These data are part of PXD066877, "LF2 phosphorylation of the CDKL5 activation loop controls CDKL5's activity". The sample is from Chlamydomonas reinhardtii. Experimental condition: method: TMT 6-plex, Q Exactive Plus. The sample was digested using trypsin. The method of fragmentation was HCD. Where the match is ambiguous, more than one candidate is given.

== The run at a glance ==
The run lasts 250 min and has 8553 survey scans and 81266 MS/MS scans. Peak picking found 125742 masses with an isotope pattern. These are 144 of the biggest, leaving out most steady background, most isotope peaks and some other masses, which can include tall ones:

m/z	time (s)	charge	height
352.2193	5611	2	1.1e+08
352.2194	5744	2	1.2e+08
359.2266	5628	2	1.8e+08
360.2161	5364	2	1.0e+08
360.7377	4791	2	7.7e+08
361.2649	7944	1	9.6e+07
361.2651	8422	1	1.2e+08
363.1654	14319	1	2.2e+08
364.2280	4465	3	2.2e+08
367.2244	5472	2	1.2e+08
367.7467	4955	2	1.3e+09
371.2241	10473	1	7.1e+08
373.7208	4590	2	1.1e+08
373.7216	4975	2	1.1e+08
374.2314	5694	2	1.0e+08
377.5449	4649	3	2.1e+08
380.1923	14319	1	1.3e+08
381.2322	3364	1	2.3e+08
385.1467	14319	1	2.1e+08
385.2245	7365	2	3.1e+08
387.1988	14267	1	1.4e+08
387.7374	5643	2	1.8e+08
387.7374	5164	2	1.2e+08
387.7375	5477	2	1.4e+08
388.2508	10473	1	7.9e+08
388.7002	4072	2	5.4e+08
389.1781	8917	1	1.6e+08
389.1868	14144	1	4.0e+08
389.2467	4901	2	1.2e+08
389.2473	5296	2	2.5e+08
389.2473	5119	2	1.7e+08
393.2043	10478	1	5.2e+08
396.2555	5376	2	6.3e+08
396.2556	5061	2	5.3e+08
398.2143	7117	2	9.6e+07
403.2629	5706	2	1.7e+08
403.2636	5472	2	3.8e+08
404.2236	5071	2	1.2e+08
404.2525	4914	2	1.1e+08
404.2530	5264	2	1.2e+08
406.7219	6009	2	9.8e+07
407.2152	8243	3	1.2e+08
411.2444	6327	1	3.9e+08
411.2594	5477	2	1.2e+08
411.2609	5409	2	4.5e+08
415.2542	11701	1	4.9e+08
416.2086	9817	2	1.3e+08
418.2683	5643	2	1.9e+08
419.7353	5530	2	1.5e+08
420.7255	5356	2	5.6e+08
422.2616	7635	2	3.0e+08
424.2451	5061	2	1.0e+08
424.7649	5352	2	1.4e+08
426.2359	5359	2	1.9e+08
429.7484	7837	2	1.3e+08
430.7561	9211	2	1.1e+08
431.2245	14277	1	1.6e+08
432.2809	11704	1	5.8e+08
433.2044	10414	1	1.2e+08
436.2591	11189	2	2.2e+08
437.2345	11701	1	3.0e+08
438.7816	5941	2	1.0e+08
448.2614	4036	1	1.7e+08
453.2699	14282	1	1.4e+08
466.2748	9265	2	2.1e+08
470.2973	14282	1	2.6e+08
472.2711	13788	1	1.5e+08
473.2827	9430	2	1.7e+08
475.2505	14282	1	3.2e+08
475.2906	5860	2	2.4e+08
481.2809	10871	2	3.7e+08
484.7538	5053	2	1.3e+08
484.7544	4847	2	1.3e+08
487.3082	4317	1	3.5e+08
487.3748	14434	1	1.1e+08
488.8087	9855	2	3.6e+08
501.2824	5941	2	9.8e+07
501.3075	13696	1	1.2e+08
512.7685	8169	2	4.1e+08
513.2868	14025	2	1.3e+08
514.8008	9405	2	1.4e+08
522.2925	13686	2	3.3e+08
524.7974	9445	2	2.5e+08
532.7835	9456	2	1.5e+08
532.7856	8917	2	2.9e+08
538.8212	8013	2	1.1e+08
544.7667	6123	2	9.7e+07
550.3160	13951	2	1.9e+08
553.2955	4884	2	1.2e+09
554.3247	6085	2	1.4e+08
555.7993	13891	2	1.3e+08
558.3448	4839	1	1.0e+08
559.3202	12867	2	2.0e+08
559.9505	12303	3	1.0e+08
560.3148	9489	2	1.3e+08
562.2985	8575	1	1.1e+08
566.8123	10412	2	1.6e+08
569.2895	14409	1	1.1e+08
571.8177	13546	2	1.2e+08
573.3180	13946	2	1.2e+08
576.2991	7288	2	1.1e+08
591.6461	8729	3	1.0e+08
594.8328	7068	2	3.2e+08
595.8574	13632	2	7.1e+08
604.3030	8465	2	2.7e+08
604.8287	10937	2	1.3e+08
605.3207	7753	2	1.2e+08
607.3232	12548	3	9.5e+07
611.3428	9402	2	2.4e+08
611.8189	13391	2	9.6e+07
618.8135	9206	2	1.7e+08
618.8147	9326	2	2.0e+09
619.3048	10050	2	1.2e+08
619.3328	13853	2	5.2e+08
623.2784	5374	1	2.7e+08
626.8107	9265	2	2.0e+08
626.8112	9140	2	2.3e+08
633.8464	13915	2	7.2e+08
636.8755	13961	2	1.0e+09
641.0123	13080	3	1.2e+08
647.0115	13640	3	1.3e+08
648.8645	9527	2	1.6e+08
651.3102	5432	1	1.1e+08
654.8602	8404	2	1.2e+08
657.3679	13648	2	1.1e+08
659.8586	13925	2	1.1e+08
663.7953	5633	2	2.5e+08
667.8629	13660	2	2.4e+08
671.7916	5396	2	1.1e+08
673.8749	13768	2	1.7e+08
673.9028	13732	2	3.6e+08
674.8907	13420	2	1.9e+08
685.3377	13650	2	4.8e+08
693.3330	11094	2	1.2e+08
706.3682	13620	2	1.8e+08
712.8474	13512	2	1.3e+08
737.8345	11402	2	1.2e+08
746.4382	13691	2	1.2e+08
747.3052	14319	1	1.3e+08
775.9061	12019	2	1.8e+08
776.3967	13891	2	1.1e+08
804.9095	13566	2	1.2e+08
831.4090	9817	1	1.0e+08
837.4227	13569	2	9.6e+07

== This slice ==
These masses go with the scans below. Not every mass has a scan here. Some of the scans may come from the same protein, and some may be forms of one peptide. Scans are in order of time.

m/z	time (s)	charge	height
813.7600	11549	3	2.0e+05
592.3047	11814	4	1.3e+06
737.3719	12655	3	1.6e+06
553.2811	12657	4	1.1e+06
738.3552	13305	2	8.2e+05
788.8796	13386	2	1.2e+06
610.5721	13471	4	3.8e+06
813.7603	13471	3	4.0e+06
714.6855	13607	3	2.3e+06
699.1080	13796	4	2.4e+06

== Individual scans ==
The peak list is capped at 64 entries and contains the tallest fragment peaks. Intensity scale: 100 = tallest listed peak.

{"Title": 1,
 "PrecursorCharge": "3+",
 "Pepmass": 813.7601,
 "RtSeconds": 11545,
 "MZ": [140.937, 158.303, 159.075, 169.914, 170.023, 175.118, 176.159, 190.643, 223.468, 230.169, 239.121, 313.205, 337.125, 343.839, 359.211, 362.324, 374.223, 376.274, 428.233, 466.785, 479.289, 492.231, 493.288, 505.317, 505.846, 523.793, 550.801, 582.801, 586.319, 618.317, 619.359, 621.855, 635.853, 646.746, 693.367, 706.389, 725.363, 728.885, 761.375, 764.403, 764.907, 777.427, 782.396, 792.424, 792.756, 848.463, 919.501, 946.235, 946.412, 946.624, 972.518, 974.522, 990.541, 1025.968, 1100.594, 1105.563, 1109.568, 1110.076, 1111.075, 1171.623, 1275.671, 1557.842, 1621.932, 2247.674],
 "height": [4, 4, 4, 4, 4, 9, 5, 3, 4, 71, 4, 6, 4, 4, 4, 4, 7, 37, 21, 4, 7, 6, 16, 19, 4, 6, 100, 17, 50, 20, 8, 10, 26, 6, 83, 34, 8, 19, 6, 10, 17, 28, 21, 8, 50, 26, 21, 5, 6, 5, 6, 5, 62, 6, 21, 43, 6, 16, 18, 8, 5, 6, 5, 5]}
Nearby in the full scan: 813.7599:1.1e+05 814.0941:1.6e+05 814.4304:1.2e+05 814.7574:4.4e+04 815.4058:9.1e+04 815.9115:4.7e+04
Fragment assignments:
| m/z | ion |
|---|---|
| 376.274 | y1 |
| 505.317 | y2 |
| 619.359 | y3 |
| 706.389 | y4 |
| 777.427 | y5 |
| 848.463 | y6 |
| 919.501 | y7 |
| 990.541 | y8 |
| 1105.563 | y9 |
| 1275.671 | y11 |
| 974.522 | y15++ |
| 492.231 | b2 |
| 582.801 | b6++ |
| 618.317 | b7++ |
| 725.363 | b9++ |
| 972.518 | y8-H2O |
| 428.233 | b2-CH4SO |
| 1100.594 | b6-CH4SO |
| 792.424 | p-CH4SO+++ |
| 230.169 | intact tag |
Top hit: [TMT6plex]-M[Oxidation]DK[TMT6plex]AEDAVDAAAASNEK[TMT6plex] (high, 99%)
From: Fungal lipase-type domain-containing protein (CHLRE_09g390615v5, A0A2K3DE56)

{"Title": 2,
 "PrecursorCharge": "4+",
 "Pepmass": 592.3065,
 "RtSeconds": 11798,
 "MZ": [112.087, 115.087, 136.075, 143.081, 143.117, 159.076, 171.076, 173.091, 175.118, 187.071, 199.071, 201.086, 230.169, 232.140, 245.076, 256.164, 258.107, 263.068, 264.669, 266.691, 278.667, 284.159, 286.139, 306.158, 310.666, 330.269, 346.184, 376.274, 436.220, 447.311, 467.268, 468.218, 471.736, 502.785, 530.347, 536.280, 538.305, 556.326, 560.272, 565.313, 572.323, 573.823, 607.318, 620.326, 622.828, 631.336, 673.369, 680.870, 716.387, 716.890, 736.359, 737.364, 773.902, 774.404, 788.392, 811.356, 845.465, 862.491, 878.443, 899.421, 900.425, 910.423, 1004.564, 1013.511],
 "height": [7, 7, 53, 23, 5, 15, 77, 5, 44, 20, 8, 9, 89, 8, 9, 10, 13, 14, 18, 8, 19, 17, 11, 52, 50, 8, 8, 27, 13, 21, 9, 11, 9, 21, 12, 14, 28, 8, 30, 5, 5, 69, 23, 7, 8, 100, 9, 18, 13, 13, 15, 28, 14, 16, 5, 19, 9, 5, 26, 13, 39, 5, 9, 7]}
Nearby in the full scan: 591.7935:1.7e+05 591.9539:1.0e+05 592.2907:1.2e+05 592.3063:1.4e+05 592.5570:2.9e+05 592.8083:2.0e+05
Fragment assignments:
| m/z | ion |
|---|---|
| 175.118 | y1 |
| 266.691 | y2++ |
| 862.491 | y5 |
| 467.268 | y6++ |
| 1004.564 | y7 |
| 502.785 | y7++ |
| 538.305 | y8++ |
| 573.823 | y9++ |
| 631.336 | y10++ |
| 680.870 | y11++ |
| 716.387 | y12++ |
| 773.902 | y13++ |
| 263.068 | b2 |
| 620.326 | b3 |
| 310.666 | b3++ |
| 346.184 | b4++ |
| 468.218 | b6++ |
| 845.465 | y5-NH3 |
| 565.313 | y9-NH3++ |
| 622.828 | y10-NH3++ |
| 199.071 | b2-CH4SO |
| 556.326 | b3-CH4SO |
| 258.107 | int. DAA |
| 286.139 | int. DAV |
| 673.369 | int. DK[TMT6plex]AE |
| 112.087 | R-NH3 immonium |
| 230.169 | intact tag |
| 716.890 | y12++ isotope |
| 774.404 | y13++ isotope |
Top hit: M[Oxidation]DK[TMT6plex]AEDAVDAAAASNEK[TMT6plex]R (high, 99%)
From: Fungal lipase-type domain-containing protein (CHLRE_09g390615v5, A0A2K3DE56)

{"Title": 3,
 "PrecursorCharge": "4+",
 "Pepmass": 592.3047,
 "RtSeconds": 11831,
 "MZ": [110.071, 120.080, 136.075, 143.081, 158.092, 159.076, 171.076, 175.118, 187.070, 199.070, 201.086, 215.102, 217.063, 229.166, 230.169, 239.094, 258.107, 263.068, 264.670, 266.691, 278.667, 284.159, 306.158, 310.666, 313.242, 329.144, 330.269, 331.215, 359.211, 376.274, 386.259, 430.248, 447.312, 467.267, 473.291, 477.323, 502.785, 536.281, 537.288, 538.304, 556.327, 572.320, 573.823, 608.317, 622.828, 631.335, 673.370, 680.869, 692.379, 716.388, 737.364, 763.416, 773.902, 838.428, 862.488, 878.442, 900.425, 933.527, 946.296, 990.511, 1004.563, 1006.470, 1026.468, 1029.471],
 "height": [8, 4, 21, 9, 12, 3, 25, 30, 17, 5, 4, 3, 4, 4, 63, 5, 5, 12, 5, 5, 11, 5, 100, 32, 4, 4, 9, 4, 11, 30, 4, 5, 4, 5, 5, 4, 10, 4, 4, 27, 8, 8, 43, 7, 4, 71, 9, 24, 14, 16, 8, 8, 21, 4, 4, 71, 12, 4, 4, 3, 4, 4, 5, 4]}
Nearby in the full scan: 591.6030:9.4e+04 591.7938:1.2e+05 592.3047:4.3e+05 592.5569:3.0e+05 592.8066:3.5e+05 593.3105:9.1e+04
The same precursor as scan 2. Shared peaks include that scan's y7, y7++, y8++, y9++, y10++, y11++, y12++ and y13++.
Fragment assignments:
| m/z | ion |
|---|---|
| 175.118 | y1 |
| 266.691 | y2++ |
| 331.215 | y3++ |
| 862.488 | y5 |
| 933.527 | y6 |
| 467.267 | y6++ |
| 1004.563 | y7 |
| 502.785 | y7++ |
| 538.304 | y8++ |
| 573.823 | y9++ |
| 631.335 | y10++ |
| 680.869 | y11++ |
| 716.388 | y12++ |
| 773.902 | y13++ |
| 838.428 | y14++ |
| 263.068 | b2 |
| 310.666 | b3++ |
| 1006.470 | b7 |
| 158.092 | y1-NH3 |
| 622.828 | y10-NH3++ |
| 199.070 | b2-CH4SO |
| 556.327 | b3-CH4SO |
| 258.107 | int. DAA |
| 329.144 | int. DAAA |
| 673.370 | int. DK[TMT6plex]AE |
| 230.169 | intact tag |
Top hit: M[Oxidation]DK[TMT6plex]AEDAVDAAAASNEK[TMT6plex]R (high, 99%)
From: Fungal lipase-type domain-containing protein (CHLRE_09g390615v5, A0A2K3DE56)

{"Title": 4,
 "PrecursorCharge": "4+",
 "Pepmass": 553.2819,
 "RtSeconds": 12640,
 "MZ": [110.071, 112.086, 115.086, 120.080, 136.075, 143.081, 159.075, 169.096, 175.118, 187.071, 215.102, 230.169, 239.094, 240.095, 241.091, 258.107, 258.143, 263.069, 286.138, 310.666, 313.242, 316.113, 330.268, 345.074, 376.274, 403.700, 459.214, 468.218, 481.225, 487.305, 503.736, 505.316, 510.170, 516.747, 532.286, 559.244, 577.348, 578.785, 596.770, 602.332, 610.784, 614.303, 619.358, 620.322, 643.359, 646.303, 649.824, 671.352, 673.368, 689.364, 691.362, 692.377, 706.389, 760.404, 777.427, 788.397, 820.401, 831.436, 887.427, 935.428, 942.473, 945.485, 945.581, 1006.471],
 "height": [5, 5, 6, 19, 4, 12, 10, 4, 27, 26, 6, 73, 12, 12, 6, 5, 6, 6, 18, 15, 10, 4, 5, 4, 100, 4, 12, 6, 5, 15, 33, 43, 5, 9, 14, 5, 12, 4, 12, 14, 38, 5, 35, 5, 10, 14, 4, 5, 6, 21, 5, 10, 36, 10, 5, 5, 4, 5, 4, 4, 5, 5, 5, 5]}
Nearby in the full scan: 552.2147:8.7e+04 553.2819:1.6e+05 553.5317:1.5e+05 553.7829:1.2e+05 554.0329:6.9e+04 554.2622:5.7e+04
Relative to scan 1, this peptide measures about 229.16 Da lighter. The peaks in common include that scan's y1, y2, y3, y4 and y5. Moved by the same mass, divided by the ion's charge: scan 1's b2 to 263.069, b6++ to 468.218, b7++ to 503.736, b9++ to 610.784.
Fragment assignments:
| m/z | ion |
|---|---|
| 376.274 | y1 |
| 505.316 | y2 |
| 619.358 | y3 |
| 706.389 | y4 |
| 777.427 | y5 |
| 263.069 | b2 |
| 620.322 | b3 |
| 310.666 | b3++ |
| 691.362 | b4 |
| 820.401 | b5 |
| 935.428 | b6 |
| 468.218 | b6++ |
| 1006.471 | b7 |
| 503.736 | b7++ |
| 610.784 | b9++ |
| 646.303 | b10++ |
| 487.305 | y2-H2O |
| 602.332 | y3-NH3 |
| 689.364 | y4-NH3 |
| 760.404 | y5-NH3 |
| 831.436 | y6-NH3 |
| 459.214 | b6-H2O++ |
| 942.473 | b7-CH4SO |
| 115.086 | int. AA-CO |
| 143.081 | int. AA |
| 159.075 | int. AS |
| 187.071 | int. DA |
| 215.102 | int. VD |
| 258.107 | int. DAA |
| 286.138 | int. DAV |
| 316.113 | int. AED |
| 673.368 | int. DK[TMT6plex]AE |
| 230.169 | intact tag |
Top hit: M[Oxidation]DK[TMT6plex]AEDAVDAAAASNEK[TMT6plex] (high, 99%)
From: Fungal lipase-type domain-containing protein (CHLRE_09g390615v5, A0A2K3DE56)

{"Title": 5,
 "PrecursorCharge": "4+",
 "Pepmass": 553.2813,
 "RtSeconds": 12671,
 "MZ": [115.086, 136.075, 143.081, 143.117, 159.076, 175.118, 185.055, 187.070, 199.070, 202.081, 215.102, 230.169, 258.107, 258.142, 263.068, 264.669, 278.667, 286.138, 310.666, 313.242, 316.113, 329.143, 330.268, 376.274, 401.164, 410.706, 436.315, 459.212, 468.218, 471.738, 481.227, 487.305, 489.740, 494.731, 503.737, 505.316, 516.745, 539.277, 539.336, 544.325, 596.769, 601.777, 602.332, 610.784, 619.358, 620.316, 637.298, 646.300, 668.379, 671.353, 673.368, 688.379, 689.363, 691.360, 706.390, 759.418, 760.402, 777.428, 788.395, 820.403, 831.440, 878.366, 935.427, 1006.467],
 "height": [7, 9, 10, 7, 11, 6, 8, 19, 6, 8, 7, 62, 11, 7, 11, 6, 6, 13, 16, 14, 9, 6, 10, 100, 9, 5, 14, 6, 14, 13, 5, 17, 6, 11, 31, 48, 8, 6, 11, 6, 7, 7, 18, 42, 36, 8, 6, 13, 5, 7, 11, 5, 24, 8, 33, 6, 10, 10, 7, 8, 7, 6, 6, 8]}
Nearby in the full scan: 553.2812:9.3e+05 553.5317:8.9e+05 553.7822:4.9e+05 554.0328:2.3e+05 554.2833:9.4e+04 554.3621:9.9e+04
Same precursor as scan 4. The peaks in common include that scan's b7++, b9++, b10++, y1, y2, y3, y4 and y5.
Fragment assignments:
| m/z | ion |
|---|---|
| 376.274 | y1 |
| 505.316 | y2 |
| 619.358 | y3 |
| 706.390 | y4 |
| 777.428 | y5 |
| 263.068 | b2 |
| 310.666 | b3++ |
| 691.360 | b4 |
| 820.403 | b5 |
| 410.706 | b5++ |
| 935.427 | b6 |
| 468.218 | b6++ |
| 1006.467 | b7 |
| 503.737 | b7++ |
| 610.784 | b9++ |
| 646.300 | b10++ |
| 487.305 | y2-H2O |
| 602.332 | y3-NH3 |
| 688.379 | y4-H2O |
| 689.363 | y4-NH3 |
| 759.418 | y5-H2O |
| 760.402 | y5-NH3 |
| 831.440 | y6-NH3 |
| 199.070 | b2-CH4SO |
| 459.212 | b6-H2O++ |
| 494.731 | b7-H2O++ |
| 601.777 | b9-H2O++ |
| 637.298 | b10-H2O++ |
| 115.086 | int. AA-CO |
| 143.081 | int. AA |
| 159.076 | int. AS |
| 187.070 | int. DA |
| 202.081 | int. SN |
| 215.102 | int. VD |
| 258.107 | int. DAA |
| 286.138 | int. DAV |
| 316.113 | int. AED |
| 329.143 | int. DAAA |
| 401.164 | int. DAVD |
| 544.325 | int. DK[TMT6plex]A |
| 673.368 | int. DK[TMT6plex]AE |
| 230.169 | intact tag |
Top hit: M[Oxidation]DK[TMT6plex]AEDAVDAAAASNEK[TMT6plex] (high, 99%)
From: Fungal lipase-type domain-containing protein (CHLRE_09g390615v5, A0A2K3DE56)

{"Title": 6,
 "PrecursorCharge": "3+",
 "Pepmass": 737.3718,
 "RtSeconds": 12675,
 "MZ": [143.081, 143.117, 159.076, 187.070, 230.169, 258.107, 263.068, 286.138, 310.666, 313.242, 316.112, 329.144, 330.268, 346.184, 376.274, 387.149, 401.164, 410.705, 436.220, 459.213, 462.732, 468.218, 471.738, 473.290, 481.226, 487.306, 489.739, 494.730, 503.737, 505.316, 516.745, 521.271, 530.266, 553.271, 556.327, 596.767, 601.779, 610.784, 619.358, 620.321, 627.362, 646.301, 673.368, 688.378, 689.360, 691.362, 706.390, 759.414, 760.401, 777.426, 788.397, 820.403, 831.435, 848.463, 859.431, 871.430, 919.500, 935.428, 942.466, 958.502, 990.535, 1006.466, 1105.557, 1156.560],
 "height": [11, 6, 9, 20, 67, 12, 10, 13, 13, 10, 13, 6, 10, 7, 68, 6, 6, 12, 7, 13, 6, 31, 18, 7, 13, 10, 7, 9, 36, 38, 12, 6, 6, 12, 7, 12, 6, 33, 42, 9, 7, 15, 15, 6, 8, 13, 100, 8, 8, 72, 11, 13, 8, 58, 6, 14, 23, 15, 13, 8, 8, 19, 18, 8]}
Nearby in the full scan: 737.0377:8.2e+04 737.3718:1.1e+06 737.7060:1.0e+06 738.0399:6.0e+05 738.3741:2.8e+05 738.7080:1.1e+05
Same neutral mass as scan 5, at another charge and at about the same time. Shared peaks include that scan's b7++, b9++, b10++, y1, y2, y3, y4 and y5.
Fragment assignments:
| m/z | ion |
|---|---|
| 376.274 | y1 |
| 505.316 | y2 |
| 619.358 | y3 |
| 706.390 | y4 |
| 777.426 | y5 |
| 848.463 | y6 |
| 919.500 | y7 |
| 990.535 | y8 |
| 1105.557 | y9 |
| 263.068 | b2 |
| 620.321 | b3 |
| 310.666 | b3++ |
| 691.362 | b4 |
| 346.184 | b4++ |
| 820.403 | b5 |
| 410.705 | b5++ |
| 935.428 | b6 |
| 468.218 | b6++ |
| 1006.466 | b7 |
| 503.737 | b7++ |
| 553.271 | b8++ |
| 610.784 | b9++ |
| 646.301 | b10++ |
| 487.306 | y2-H2O |
| 688.378 | y4-H2O |
| 689.360 | y4-NH3 |
| 759.414 | y5-H2O |
| 760.401 | y5-NH3 |
| 831.435 | y6-NH3 |
| 556.327 | b3-CH4SO |
| 627.362 | b4-CH4SO |
| 871.430 | b6-CH4SO |
| 459.213 | b6-H2O++ |
| 942.466 | b7-CH4SO |
| 494.730 | b7-H2O++ |
| 1156.560 | b9-CH4SO |
| 601.779 | b9-H2O++ |
| 143.081 | int. AA |
| 159.076 | int. AS |
| 187.070 | int. DA |
| 258.107 | int. DAA |
| 286.138 | int. DAV |
| 316.112 | int. AED |
| 329.144 | int. DAAA |
| 387.149 | int. AEDA |
| 401.164 | int. DAVD |
| 473.290 | int. DK[TMT6plex] |
| 673.368 | int. DK[TMT6plex]AE |
| 230.169 | intact tag |
Top hit: M[Oxidation]DK[TMT6plex]AEDAVDAAAASNEK[TMT6plex] (high, 99%)
From: Fungal lipase-type domain-containing protein (CHLRE_09g390615v5, A0A2K3DE56)

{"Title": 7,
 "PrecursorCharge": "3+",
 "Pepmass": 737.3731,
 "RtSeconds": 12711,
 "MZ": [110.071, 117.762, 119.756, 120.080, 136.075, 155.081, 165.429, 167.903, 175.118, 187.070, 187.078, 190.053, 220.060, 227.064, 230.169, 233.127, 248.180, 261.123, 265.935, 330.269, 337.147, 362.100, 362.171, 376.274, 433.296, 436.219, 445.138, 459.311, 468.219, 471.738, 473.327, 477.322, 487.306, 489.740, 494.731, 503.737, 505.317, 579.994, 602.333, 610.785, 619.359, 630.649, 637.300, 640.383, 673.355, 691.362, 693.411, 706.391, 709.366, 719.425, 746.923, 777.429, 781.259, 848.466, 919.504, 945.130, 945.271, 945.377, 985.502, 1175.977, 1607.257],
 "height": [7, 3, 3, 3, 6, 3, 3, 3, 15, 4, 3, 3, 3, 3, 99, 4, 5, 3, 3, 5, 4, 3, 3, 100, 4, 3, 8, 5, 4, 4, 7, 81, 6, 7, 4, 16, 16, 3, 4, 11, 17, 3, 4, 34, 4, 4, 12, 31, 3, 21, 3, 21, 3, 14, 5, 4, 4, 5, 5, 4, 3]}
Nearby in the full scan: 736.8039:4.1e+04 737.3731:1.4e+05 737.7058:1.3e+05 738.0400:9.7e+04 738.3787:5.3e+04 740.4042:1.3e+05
Same neutral mass as scan 4, at another charge. The peaks in common include that scan's b6++, b7++, b9++, y1, y2, y3, y4 and y5.
Fragment assignments:
| m/z | ion |
|---|---|
| 376.274 | y1 |
| 505.317 | y2 |
| 619.359 | y3 |
| 706.391 | y4 |
| 777.429 | y5 |
| 848.466 | y6 |
| 919.504 | y7 |
| 691.362 | b4 |
| 468.219 | b6++ |
| 503.737 | b7++ |
| 610.785 | b9++ |
| 487.306 | y2-H2O |
| 602.333 | y3-NH3 |
| 673.355 | b4-H2O |
| 494.731 | b7-H2O++ |
| 637.300 | b10-H2O++ |
| 230.169 | intact tag |
Top hit: M[Oxidation]DK[TMT6plex]AEDAVDAAAASNEK[TMT6plex] (high, 99%)
From: Fungal lipase-type domain-containing protein (CHLRE_09g390615v5, A0A2K3DE56)

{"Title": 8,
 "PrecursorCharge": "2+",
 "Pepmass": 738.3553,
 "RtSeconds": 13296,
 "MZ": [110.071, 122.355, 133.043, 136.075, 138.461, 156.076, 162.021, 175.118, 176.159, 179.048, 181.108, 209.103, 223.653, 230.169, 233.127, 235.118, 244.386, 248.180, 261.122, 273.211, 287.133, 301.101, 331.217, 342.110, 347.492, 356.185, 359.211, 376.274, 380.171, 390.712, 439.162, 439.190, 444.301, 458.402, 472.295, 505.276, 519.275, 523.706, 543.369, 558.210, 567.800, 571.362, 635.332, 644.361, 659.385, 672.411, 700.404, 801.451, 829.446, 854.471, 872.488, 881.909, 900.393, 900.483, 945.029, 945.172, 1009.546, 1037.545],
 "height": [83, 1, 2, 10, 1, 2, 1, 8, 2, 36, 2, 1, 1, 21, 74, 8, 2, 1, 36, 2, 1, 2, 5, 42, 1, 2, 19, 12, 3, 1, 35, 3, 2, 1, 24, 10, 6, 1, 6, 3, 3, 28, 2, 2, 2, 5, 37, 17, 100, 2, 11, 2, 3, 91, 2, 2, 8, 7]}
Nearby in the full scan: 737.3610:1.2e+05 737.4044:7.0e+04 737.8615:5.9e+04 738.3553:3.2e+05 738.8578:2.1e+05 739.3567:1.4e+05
Fragment assignments:
| m/z | ion |
|---|---|
| 179.048 | y1 |
| 342.110 | y2 |
| 439.162 | y3 |
| 359.211 | b1 |
| 472.295 | b2 |
| 571.362 | b3 |
| 700.404 | b4 |
| 829.446 | b5 |
| 900.483 | b6 |
| 1037.545 | b7 |
| 519.275 | b7++ |
| 567.800 | b8++ |
| 558.210 | y4-H2O |
| 331.217 | a1 |
| 444.301 | a2 |
| 543.369 | a3 |
| 672.411 | a4 |
| 801.451 | a5 |
| 872.488 | a6 |
| 1009.546 | a7 |
| 181.108 | int. AH-CO |
| 209.103 | int. AH |
| 233.127 | int. PY-CO |
| 235.118 | int. HP |
| 261.122 | int. PY |
| 110.071 | H immonium |
| 133.043 | C(cam) immonium |
| 136.075 | Y immonium |
| 230.169 | intact tag |
Top hit: [TMT6plex]-ELVEEAHPYC[Carbamidomethyl] (high, 99%)
From: Fungal lipase-type domain-containing protein (CHLRE_09g390615v5, A0A2K3DE56)

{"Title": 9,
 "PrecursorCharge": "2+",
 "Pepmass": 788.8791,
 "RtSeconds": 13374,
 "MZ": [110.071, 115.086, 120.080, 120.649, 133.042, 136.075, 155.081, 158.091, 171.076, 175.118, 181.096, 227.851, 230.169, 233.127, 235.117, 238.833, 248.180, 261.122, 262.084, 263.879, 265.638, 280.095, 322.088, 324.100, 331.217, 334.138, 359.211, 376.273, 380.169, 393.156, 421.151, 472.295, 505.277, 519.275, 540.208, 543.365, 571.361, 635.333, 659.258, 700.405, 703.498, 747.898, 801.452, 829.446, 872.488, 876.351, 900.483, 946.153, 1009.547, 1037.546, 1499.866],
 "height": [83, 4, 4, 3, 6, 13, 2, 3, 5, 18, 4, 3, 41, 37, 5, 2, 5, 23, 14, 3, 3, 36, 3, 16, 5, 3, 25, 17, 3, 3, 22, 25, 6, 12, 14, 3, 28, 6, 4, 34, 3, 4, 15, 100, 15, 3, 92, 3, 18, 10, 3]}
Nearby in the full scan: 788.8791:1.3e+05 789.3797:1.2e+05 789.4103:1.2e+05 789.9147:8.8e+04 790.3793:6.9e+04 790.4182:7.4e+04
Relative to scan 8, this peptide measures about 101.05 Da heavier. Recurring here: scan 8's b1, b2, b3, b4, b5, b6, b7 and b7++. Shifted by that mass: scan 8's y1 to 280.095 (y2 here), y3 to 540.208 (y4 here).
Fragment assignments:
| m/z | ion |
|---|---|
| 280.095 | y2 |
| 540.208 | y4 |
| 359.211 | b1 |
| 472.295 | b2 |
| 571.361 | b3 |
| 700.405 | b4 |
| 829.446 | b5 |
| 900.483 | b6 |
| 1037.546 | b7 |
| 519.275 | b7++ |
| 262.084 | y2-H2O |
| 659.258 | y5-H2O |
| 331.217 | a1 |
| 543.365 | a3 |
| 801.452 | a5 |
| 872.488 | a6 |
| 1009.547 | a7 |
| 233.127 | int. PY-CO |
| 235.117 | int. HP |
| 261.122 | int. PY |
| 324.100 | int. YC[Carbamidomethyl] |
| 421.151 | int. PYC[Carbamidomethyl] |
| 110.071 | H immonium |
| 133.042 | C(cam) immonium |
| 136.075 | Y immonium |
| 230.169 | intact tag |
Top hit: [TMT6plex]-ELVEEAHPYC[Carbamidomethyl]T (high, 99%)
From: Fungal lipase-type domain-containing protein (CHLRE_09g390615v5, A0A2K3DE56)

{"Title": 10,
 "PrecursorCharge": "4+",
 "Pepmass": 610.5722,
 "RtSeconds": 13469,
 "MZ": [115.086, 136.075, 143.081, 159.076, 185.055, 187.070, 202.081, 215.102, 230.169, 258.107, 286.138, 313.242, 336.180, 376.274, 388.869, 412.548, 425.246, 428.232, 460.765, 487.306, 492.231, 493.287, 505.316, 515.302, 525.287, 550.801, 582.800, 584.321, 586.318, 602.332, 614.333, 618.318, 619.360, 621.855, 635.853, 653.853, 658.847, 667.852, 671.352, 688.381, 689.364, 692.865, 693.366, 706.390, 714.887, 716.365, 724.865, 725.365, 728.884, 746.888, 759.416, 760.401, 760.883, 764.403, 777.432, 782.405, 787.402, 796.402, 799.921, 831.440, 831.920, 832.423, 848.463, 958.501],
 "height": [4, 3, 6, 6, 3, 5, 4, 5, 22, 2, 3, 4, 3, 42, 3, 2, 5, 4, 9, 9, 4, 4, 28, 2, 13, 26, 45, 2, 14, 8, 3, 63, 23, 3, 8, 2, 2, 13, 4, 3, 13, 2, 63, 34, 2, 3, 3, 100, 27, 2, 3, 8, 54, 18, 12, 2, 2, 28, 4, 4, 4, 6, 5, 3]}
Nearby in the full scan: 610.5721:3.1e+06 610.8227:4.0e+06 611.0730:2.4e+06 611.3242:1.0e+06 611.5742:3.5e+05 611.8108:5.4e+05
The same neutral mass as scan 1, at another charge, but 32 min later. Recurring here: that scan's b7++, b9++, y1, y2, y3, y4, y5 and y6.
Fragment assignments:
| m/z | ion |
|---|---|
| 376.274 | y1 |
| 505.316 | y2 |
| 619.360 | y3 |
| 706.390 | y4 |
| 777.432 | y5 |
| 848.463 | y6 |
| 492.231 | b2 |
| 425.246 | b3++ |
| 460.765 | b4++ |
| 525.287 | b5++ |
| 582.800 | b6++ |
| 618.318 | b7++ |
| 667.852 | b8++ |
| 725.365 | b9++ |
| 760.883 | b10++ |
| 796.402 | b11++ |
| 831.920 | b12++ |
| 487.306 | y2-H2O |
| 602.332 | y3-NH3 |
| 688.381 | y4-H2O |
| 689.364 | y4-NH3 |
| 759.416 | y5-H2O |
| 760.401 | y5-NH3 |
| 831.440 | y6-NH3 |
| 428.232 | b2-CH4SO |
| 658.847 | b8-H2O++ |
| 716.365 | b9-H2O++ |
| 787.402 | b11-H2O++ |
| 115.086 | int. AA-CO |
| 143.081 | int. AA |
| 159.076 | int. AS |
| 187.070 | int. DA |
| 202.081 | int. SN |
| 215.102 | int. VD |
| 258.107 | int. DAA |
| 286.138 | int. DAV |
| 230.169 | intact tag |
| 832.423 | b12++ isotope |
Top hit: [TMT6plex]-M[Oxidation]DK[TMT6plex]AEDAVDAAAASNEK[TMT6plex] (high, 99%)
From: Fungal lipase-type domain-containing protein (CHLRE_09g390615v5, A0A2K3DE56)

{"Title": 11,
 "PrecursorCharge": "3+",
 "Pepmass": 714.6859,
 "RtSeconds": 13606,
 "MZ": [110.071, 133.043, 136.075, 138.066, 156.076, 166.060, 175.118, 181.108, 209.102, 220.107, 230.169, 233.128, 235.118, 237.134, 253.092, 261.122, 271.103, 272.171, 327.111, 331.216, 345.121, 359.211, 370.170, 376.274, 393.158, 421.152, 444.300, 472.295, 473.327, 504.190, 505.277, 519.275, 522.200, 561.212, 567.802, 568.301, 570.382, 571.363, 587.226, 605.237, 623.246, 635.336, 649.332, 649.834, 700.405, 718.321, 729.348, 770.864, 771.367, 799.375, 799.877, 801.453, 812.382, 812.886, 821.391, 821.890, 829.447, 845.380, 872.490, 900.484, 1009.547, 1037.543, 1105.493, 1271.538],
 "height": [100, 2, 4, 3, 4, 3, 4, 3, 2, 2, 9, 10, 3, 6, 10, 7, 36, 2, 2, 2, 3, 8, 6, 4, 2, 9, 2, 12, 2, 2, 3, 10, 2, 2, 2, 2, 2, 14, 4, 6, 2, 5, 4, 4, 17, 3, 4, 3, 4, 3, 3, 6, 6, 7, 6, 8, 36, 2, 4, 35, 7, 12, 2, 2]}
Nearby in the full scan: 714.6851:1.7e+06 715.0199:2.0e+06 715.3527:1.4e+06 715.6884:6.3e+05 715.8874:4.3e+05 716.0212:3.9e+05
Against scan 9, this peptide measures about 565.29 Da heavier. Shared peaks include that scan's b1, b2, b3, b4, b5, b6, b7 and b7++. Moved by the same mass: scan 9's y2 to 845.380 (y7 here), y4 to 1105.493 (y9 here).
Fragment assignments:
| m/z | ion |
|---|---|
| 271.103 | y2 |
| 370.170 | y3 |
| 845.380 | y7 |
| 1105.493 | y9 |
| 359.211 | b1 |
| 472.295 | b2 |
| 571.363 | b3 |
| 700.405 | b4 |
| 829.447 | b5 |
| 900.484 | b6 |
| 1037.543 | b7 |
| 519.275 | b7++ |
| 567.802 | b8++ |
| 649.332 | b9++ |
| 729.348 | b10++ |
| 253.092 | y2-H2O |
| 233.128 | y4-H2O++ |
| 770.864 | b11-H2O++ |
| 821.391 | b12-H2O++ |
| 331.216 | a1 |
| 444.300 | a2 |
| 801.453 | a5 |
| 872.490 | a6 |
| 1009.547 | a7 |
| 181.108 | int. AH-CO |
| 209.102 | int. AH |
| 235.118 | int. HP |
| 237.134 | int. VH |
| 261.122 | int. PY |
| 421.152 | int. PYC[Carbamidomethyl] |
| 522.200 | int. PYC[Carbamidomethyl]T |
| 623.246 | int. PYC[Carbamidomethyl]TT |
| 110.071 | H immonium |
| 133.043 | C(cam) immonium |
| 136.075 | Y immonium |
| 230.169 | intact tag |
| 568.301 | b8++ isotope |
| 649.834 | b9++ isotope |
| 771.367 | b11-H2O++ isotope |
| 821.890 | b12-H2O++ isotope |
Top hit: [TMT6plex]-ELVEEAHPYC[Carbamidomethyl]TTIVHD (high, 99%)
From: Fungal lipase-type domain-containing protein (CHLRE_09g390615v5, A0A2K3DE56)

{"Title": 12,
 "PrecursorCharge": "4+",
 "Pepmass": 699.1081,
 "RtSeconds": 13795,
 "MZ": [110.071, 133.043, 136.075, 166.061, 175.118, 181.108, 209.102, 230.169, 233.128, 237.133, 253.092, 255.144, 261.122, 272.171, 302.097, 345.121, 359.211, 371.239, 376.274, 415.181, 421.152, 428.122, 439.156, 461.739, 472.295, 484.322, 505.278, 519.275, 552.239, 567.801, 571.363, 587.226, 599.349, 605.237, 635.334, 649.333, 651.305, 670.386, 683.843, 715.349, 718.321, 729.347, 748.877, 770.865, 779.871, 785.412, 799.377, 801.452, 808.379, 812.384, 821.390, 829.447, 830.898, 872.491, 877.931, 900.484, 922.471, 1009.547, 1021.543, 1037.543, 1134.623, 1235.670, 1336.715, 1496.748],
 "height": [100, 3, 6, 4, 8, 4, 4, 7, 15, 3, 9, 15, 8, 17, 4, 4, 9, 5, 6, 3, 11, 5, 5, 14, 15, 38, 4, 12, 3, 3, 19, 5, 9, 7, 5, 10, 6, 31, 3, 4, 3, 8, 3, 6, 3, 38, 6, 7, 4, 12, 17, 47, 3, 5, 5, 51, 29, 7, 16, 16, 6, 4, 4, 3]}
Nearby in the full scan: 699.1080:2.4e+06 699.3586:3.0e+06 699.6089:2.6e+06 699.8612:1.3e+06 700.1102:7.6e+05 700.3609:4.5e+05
Compared with scan 11, this peptide measures about 651.37 Da heavier. The peaks in common include scan 11's b3, b5, b6, b7, b7++, b8++, b9++ and b10++. Shifted by that mass: that scan's y2 to 922.471 (y8 here), y3 to 1021.543 (y9 here), y7 to 1496.748 (y13 here).
Fragment assignments:
| m/z | ion |
|---|---|
| 175.118 | y1 |
| 272.171 | y2 |
| 371.239 | y3 |
| 484.322 | y4 |
| 599.349 | y5 |
| 670.386 | y6 |
| 785.412 | y7 |
| 922.471 | y8 |
| 461.739 | y8++ |
| 1021.543 | y9 |
| 1134.623 | y10 |
| 1235.670 | y11 |
| 1336.715 | y12 |
| 1496.748 | y13 |
| 748.877 | y13++ |
| 359.211 | b1 |
| 472.295 | b2 |
| 571.363 | b3 |
| 829.447 | b5 |
| 900.484 | b6 |
| 1037.543 | b7 |
| 519.275 | b7++ |
| 567.801 | b8++ |
| 649.333 | b9++ |
| 729.347 | b10++ |
| 779.871 | b11++ |
| 255.144 | y2-NH3 |
| 770.865 | b11-H2O++ |
| 821.390 | b12-H2O++ |
| 877.931 | b13-H2O++ |
| 801.452 | a5 |
| 872.491 | a6 |
| 1009.547 | a7 |
| 181.108 | int. AH-CO |
| 209.102 | int. AH |
| 233.128 | int. PY-CO |
| 237.133 | int. VH |
| 253.092 | int. HD |
| 261.122 | int. PY |
| 302.097 | int. DAD |
| 415.181 | int. DADL |
| 421.152 | int. PYC[Carbamidomethyl] |
| 439.156 | int. HDAD |
| 110.071 | H immonium |
| 133.043 | C(cam) immonium |
| 136.075 | Y immonium |
| 230.169 | intact tag |
Top hit: [TMT6plex]-ELVEEAHPYC[Carbamidomethyl]TTIVHDADLVPR (high, 99%)
From: Fungal lipase-type domain-containing protein (CHLRE_09g390615v5, A0A2K3DE56)

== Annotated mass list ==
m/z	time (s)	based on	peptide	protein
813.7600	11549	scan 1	[TMT6plex]-M[Oxidation]DK[TMT6plex]AEDAVDAAAASNEK[TMT6plex]	Fungal lipase-type domain-containing protein (A0A2K3DE56)
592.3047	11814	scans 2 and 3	M[Oxidation]DK[TMT6plex]AEDAVDAAAASNEK[TMT6plex]R	Fungal lipase-type domain-containing protein (A0A2K3DE56)
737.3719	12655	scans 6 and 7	M[Oxidation]DK[TMT6plex]AEDAVDAAAASNEK[TMT6plex]	Fungal lipase-type domain-containing protein (A0A2K3DE56)
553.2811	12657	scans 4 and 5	M[Oxidation]DK[TMT6plex]AEDAVDAAAASNEK[TMT6plex]	Fungal lipase-type domain-containing protein (A0A2K3DE56)
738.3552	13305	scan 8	[TMT6plex]-ELVEEAHPYC[Carbamidomethyl]	Fungal lipase-type domain-containing protein (A0A2K3DE56)
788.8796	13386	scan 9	[TMT6plex]-ELVEEAHPYC[Carbamidomethyl]T	Fungal lipase-type domain-containing protein (A0A2K3DE56)
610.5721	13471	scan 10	[TMT6plex]-M[Oxidation]DK[TMT6plex]AEDAVDAAAASNEK[TMT6plex]	Fungal lipase-type domain-containing protein (A0A2K3DE56)
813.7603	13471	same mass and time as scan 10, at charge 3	[TMT6plex]-M[Oxidation]DK[TMT6plex]AEDAVDAAAASNEK[TMT6plex]	Fungal lipase-type domain-containing protein (A0A2K3DE56)
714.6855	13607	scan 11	[TMT6plex]-ELVEEAHPYC[Carbamidomethyl]TTIVHD	Fungal lipase-type domain-containing protein (A0A2K3DE56)
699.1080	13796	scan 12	[TMT6plex]-ELVEEAHPYC[Carbamidomethyl]TTIVHDADLVPR	Fungal lipase-type domain-containing protein (A0A2K3DE56)

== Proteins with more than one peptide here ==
- Scans 1, 2, 3, 4, 5, 6, 7, 8, 9, 10, 11 and 12: 6 peptides of Fungal lipase-type domain-containing protein (CHLRE_09g390615v5, A0A2K3DE56). These scans cover residues 314-335 and 402-419 of its 483 residues.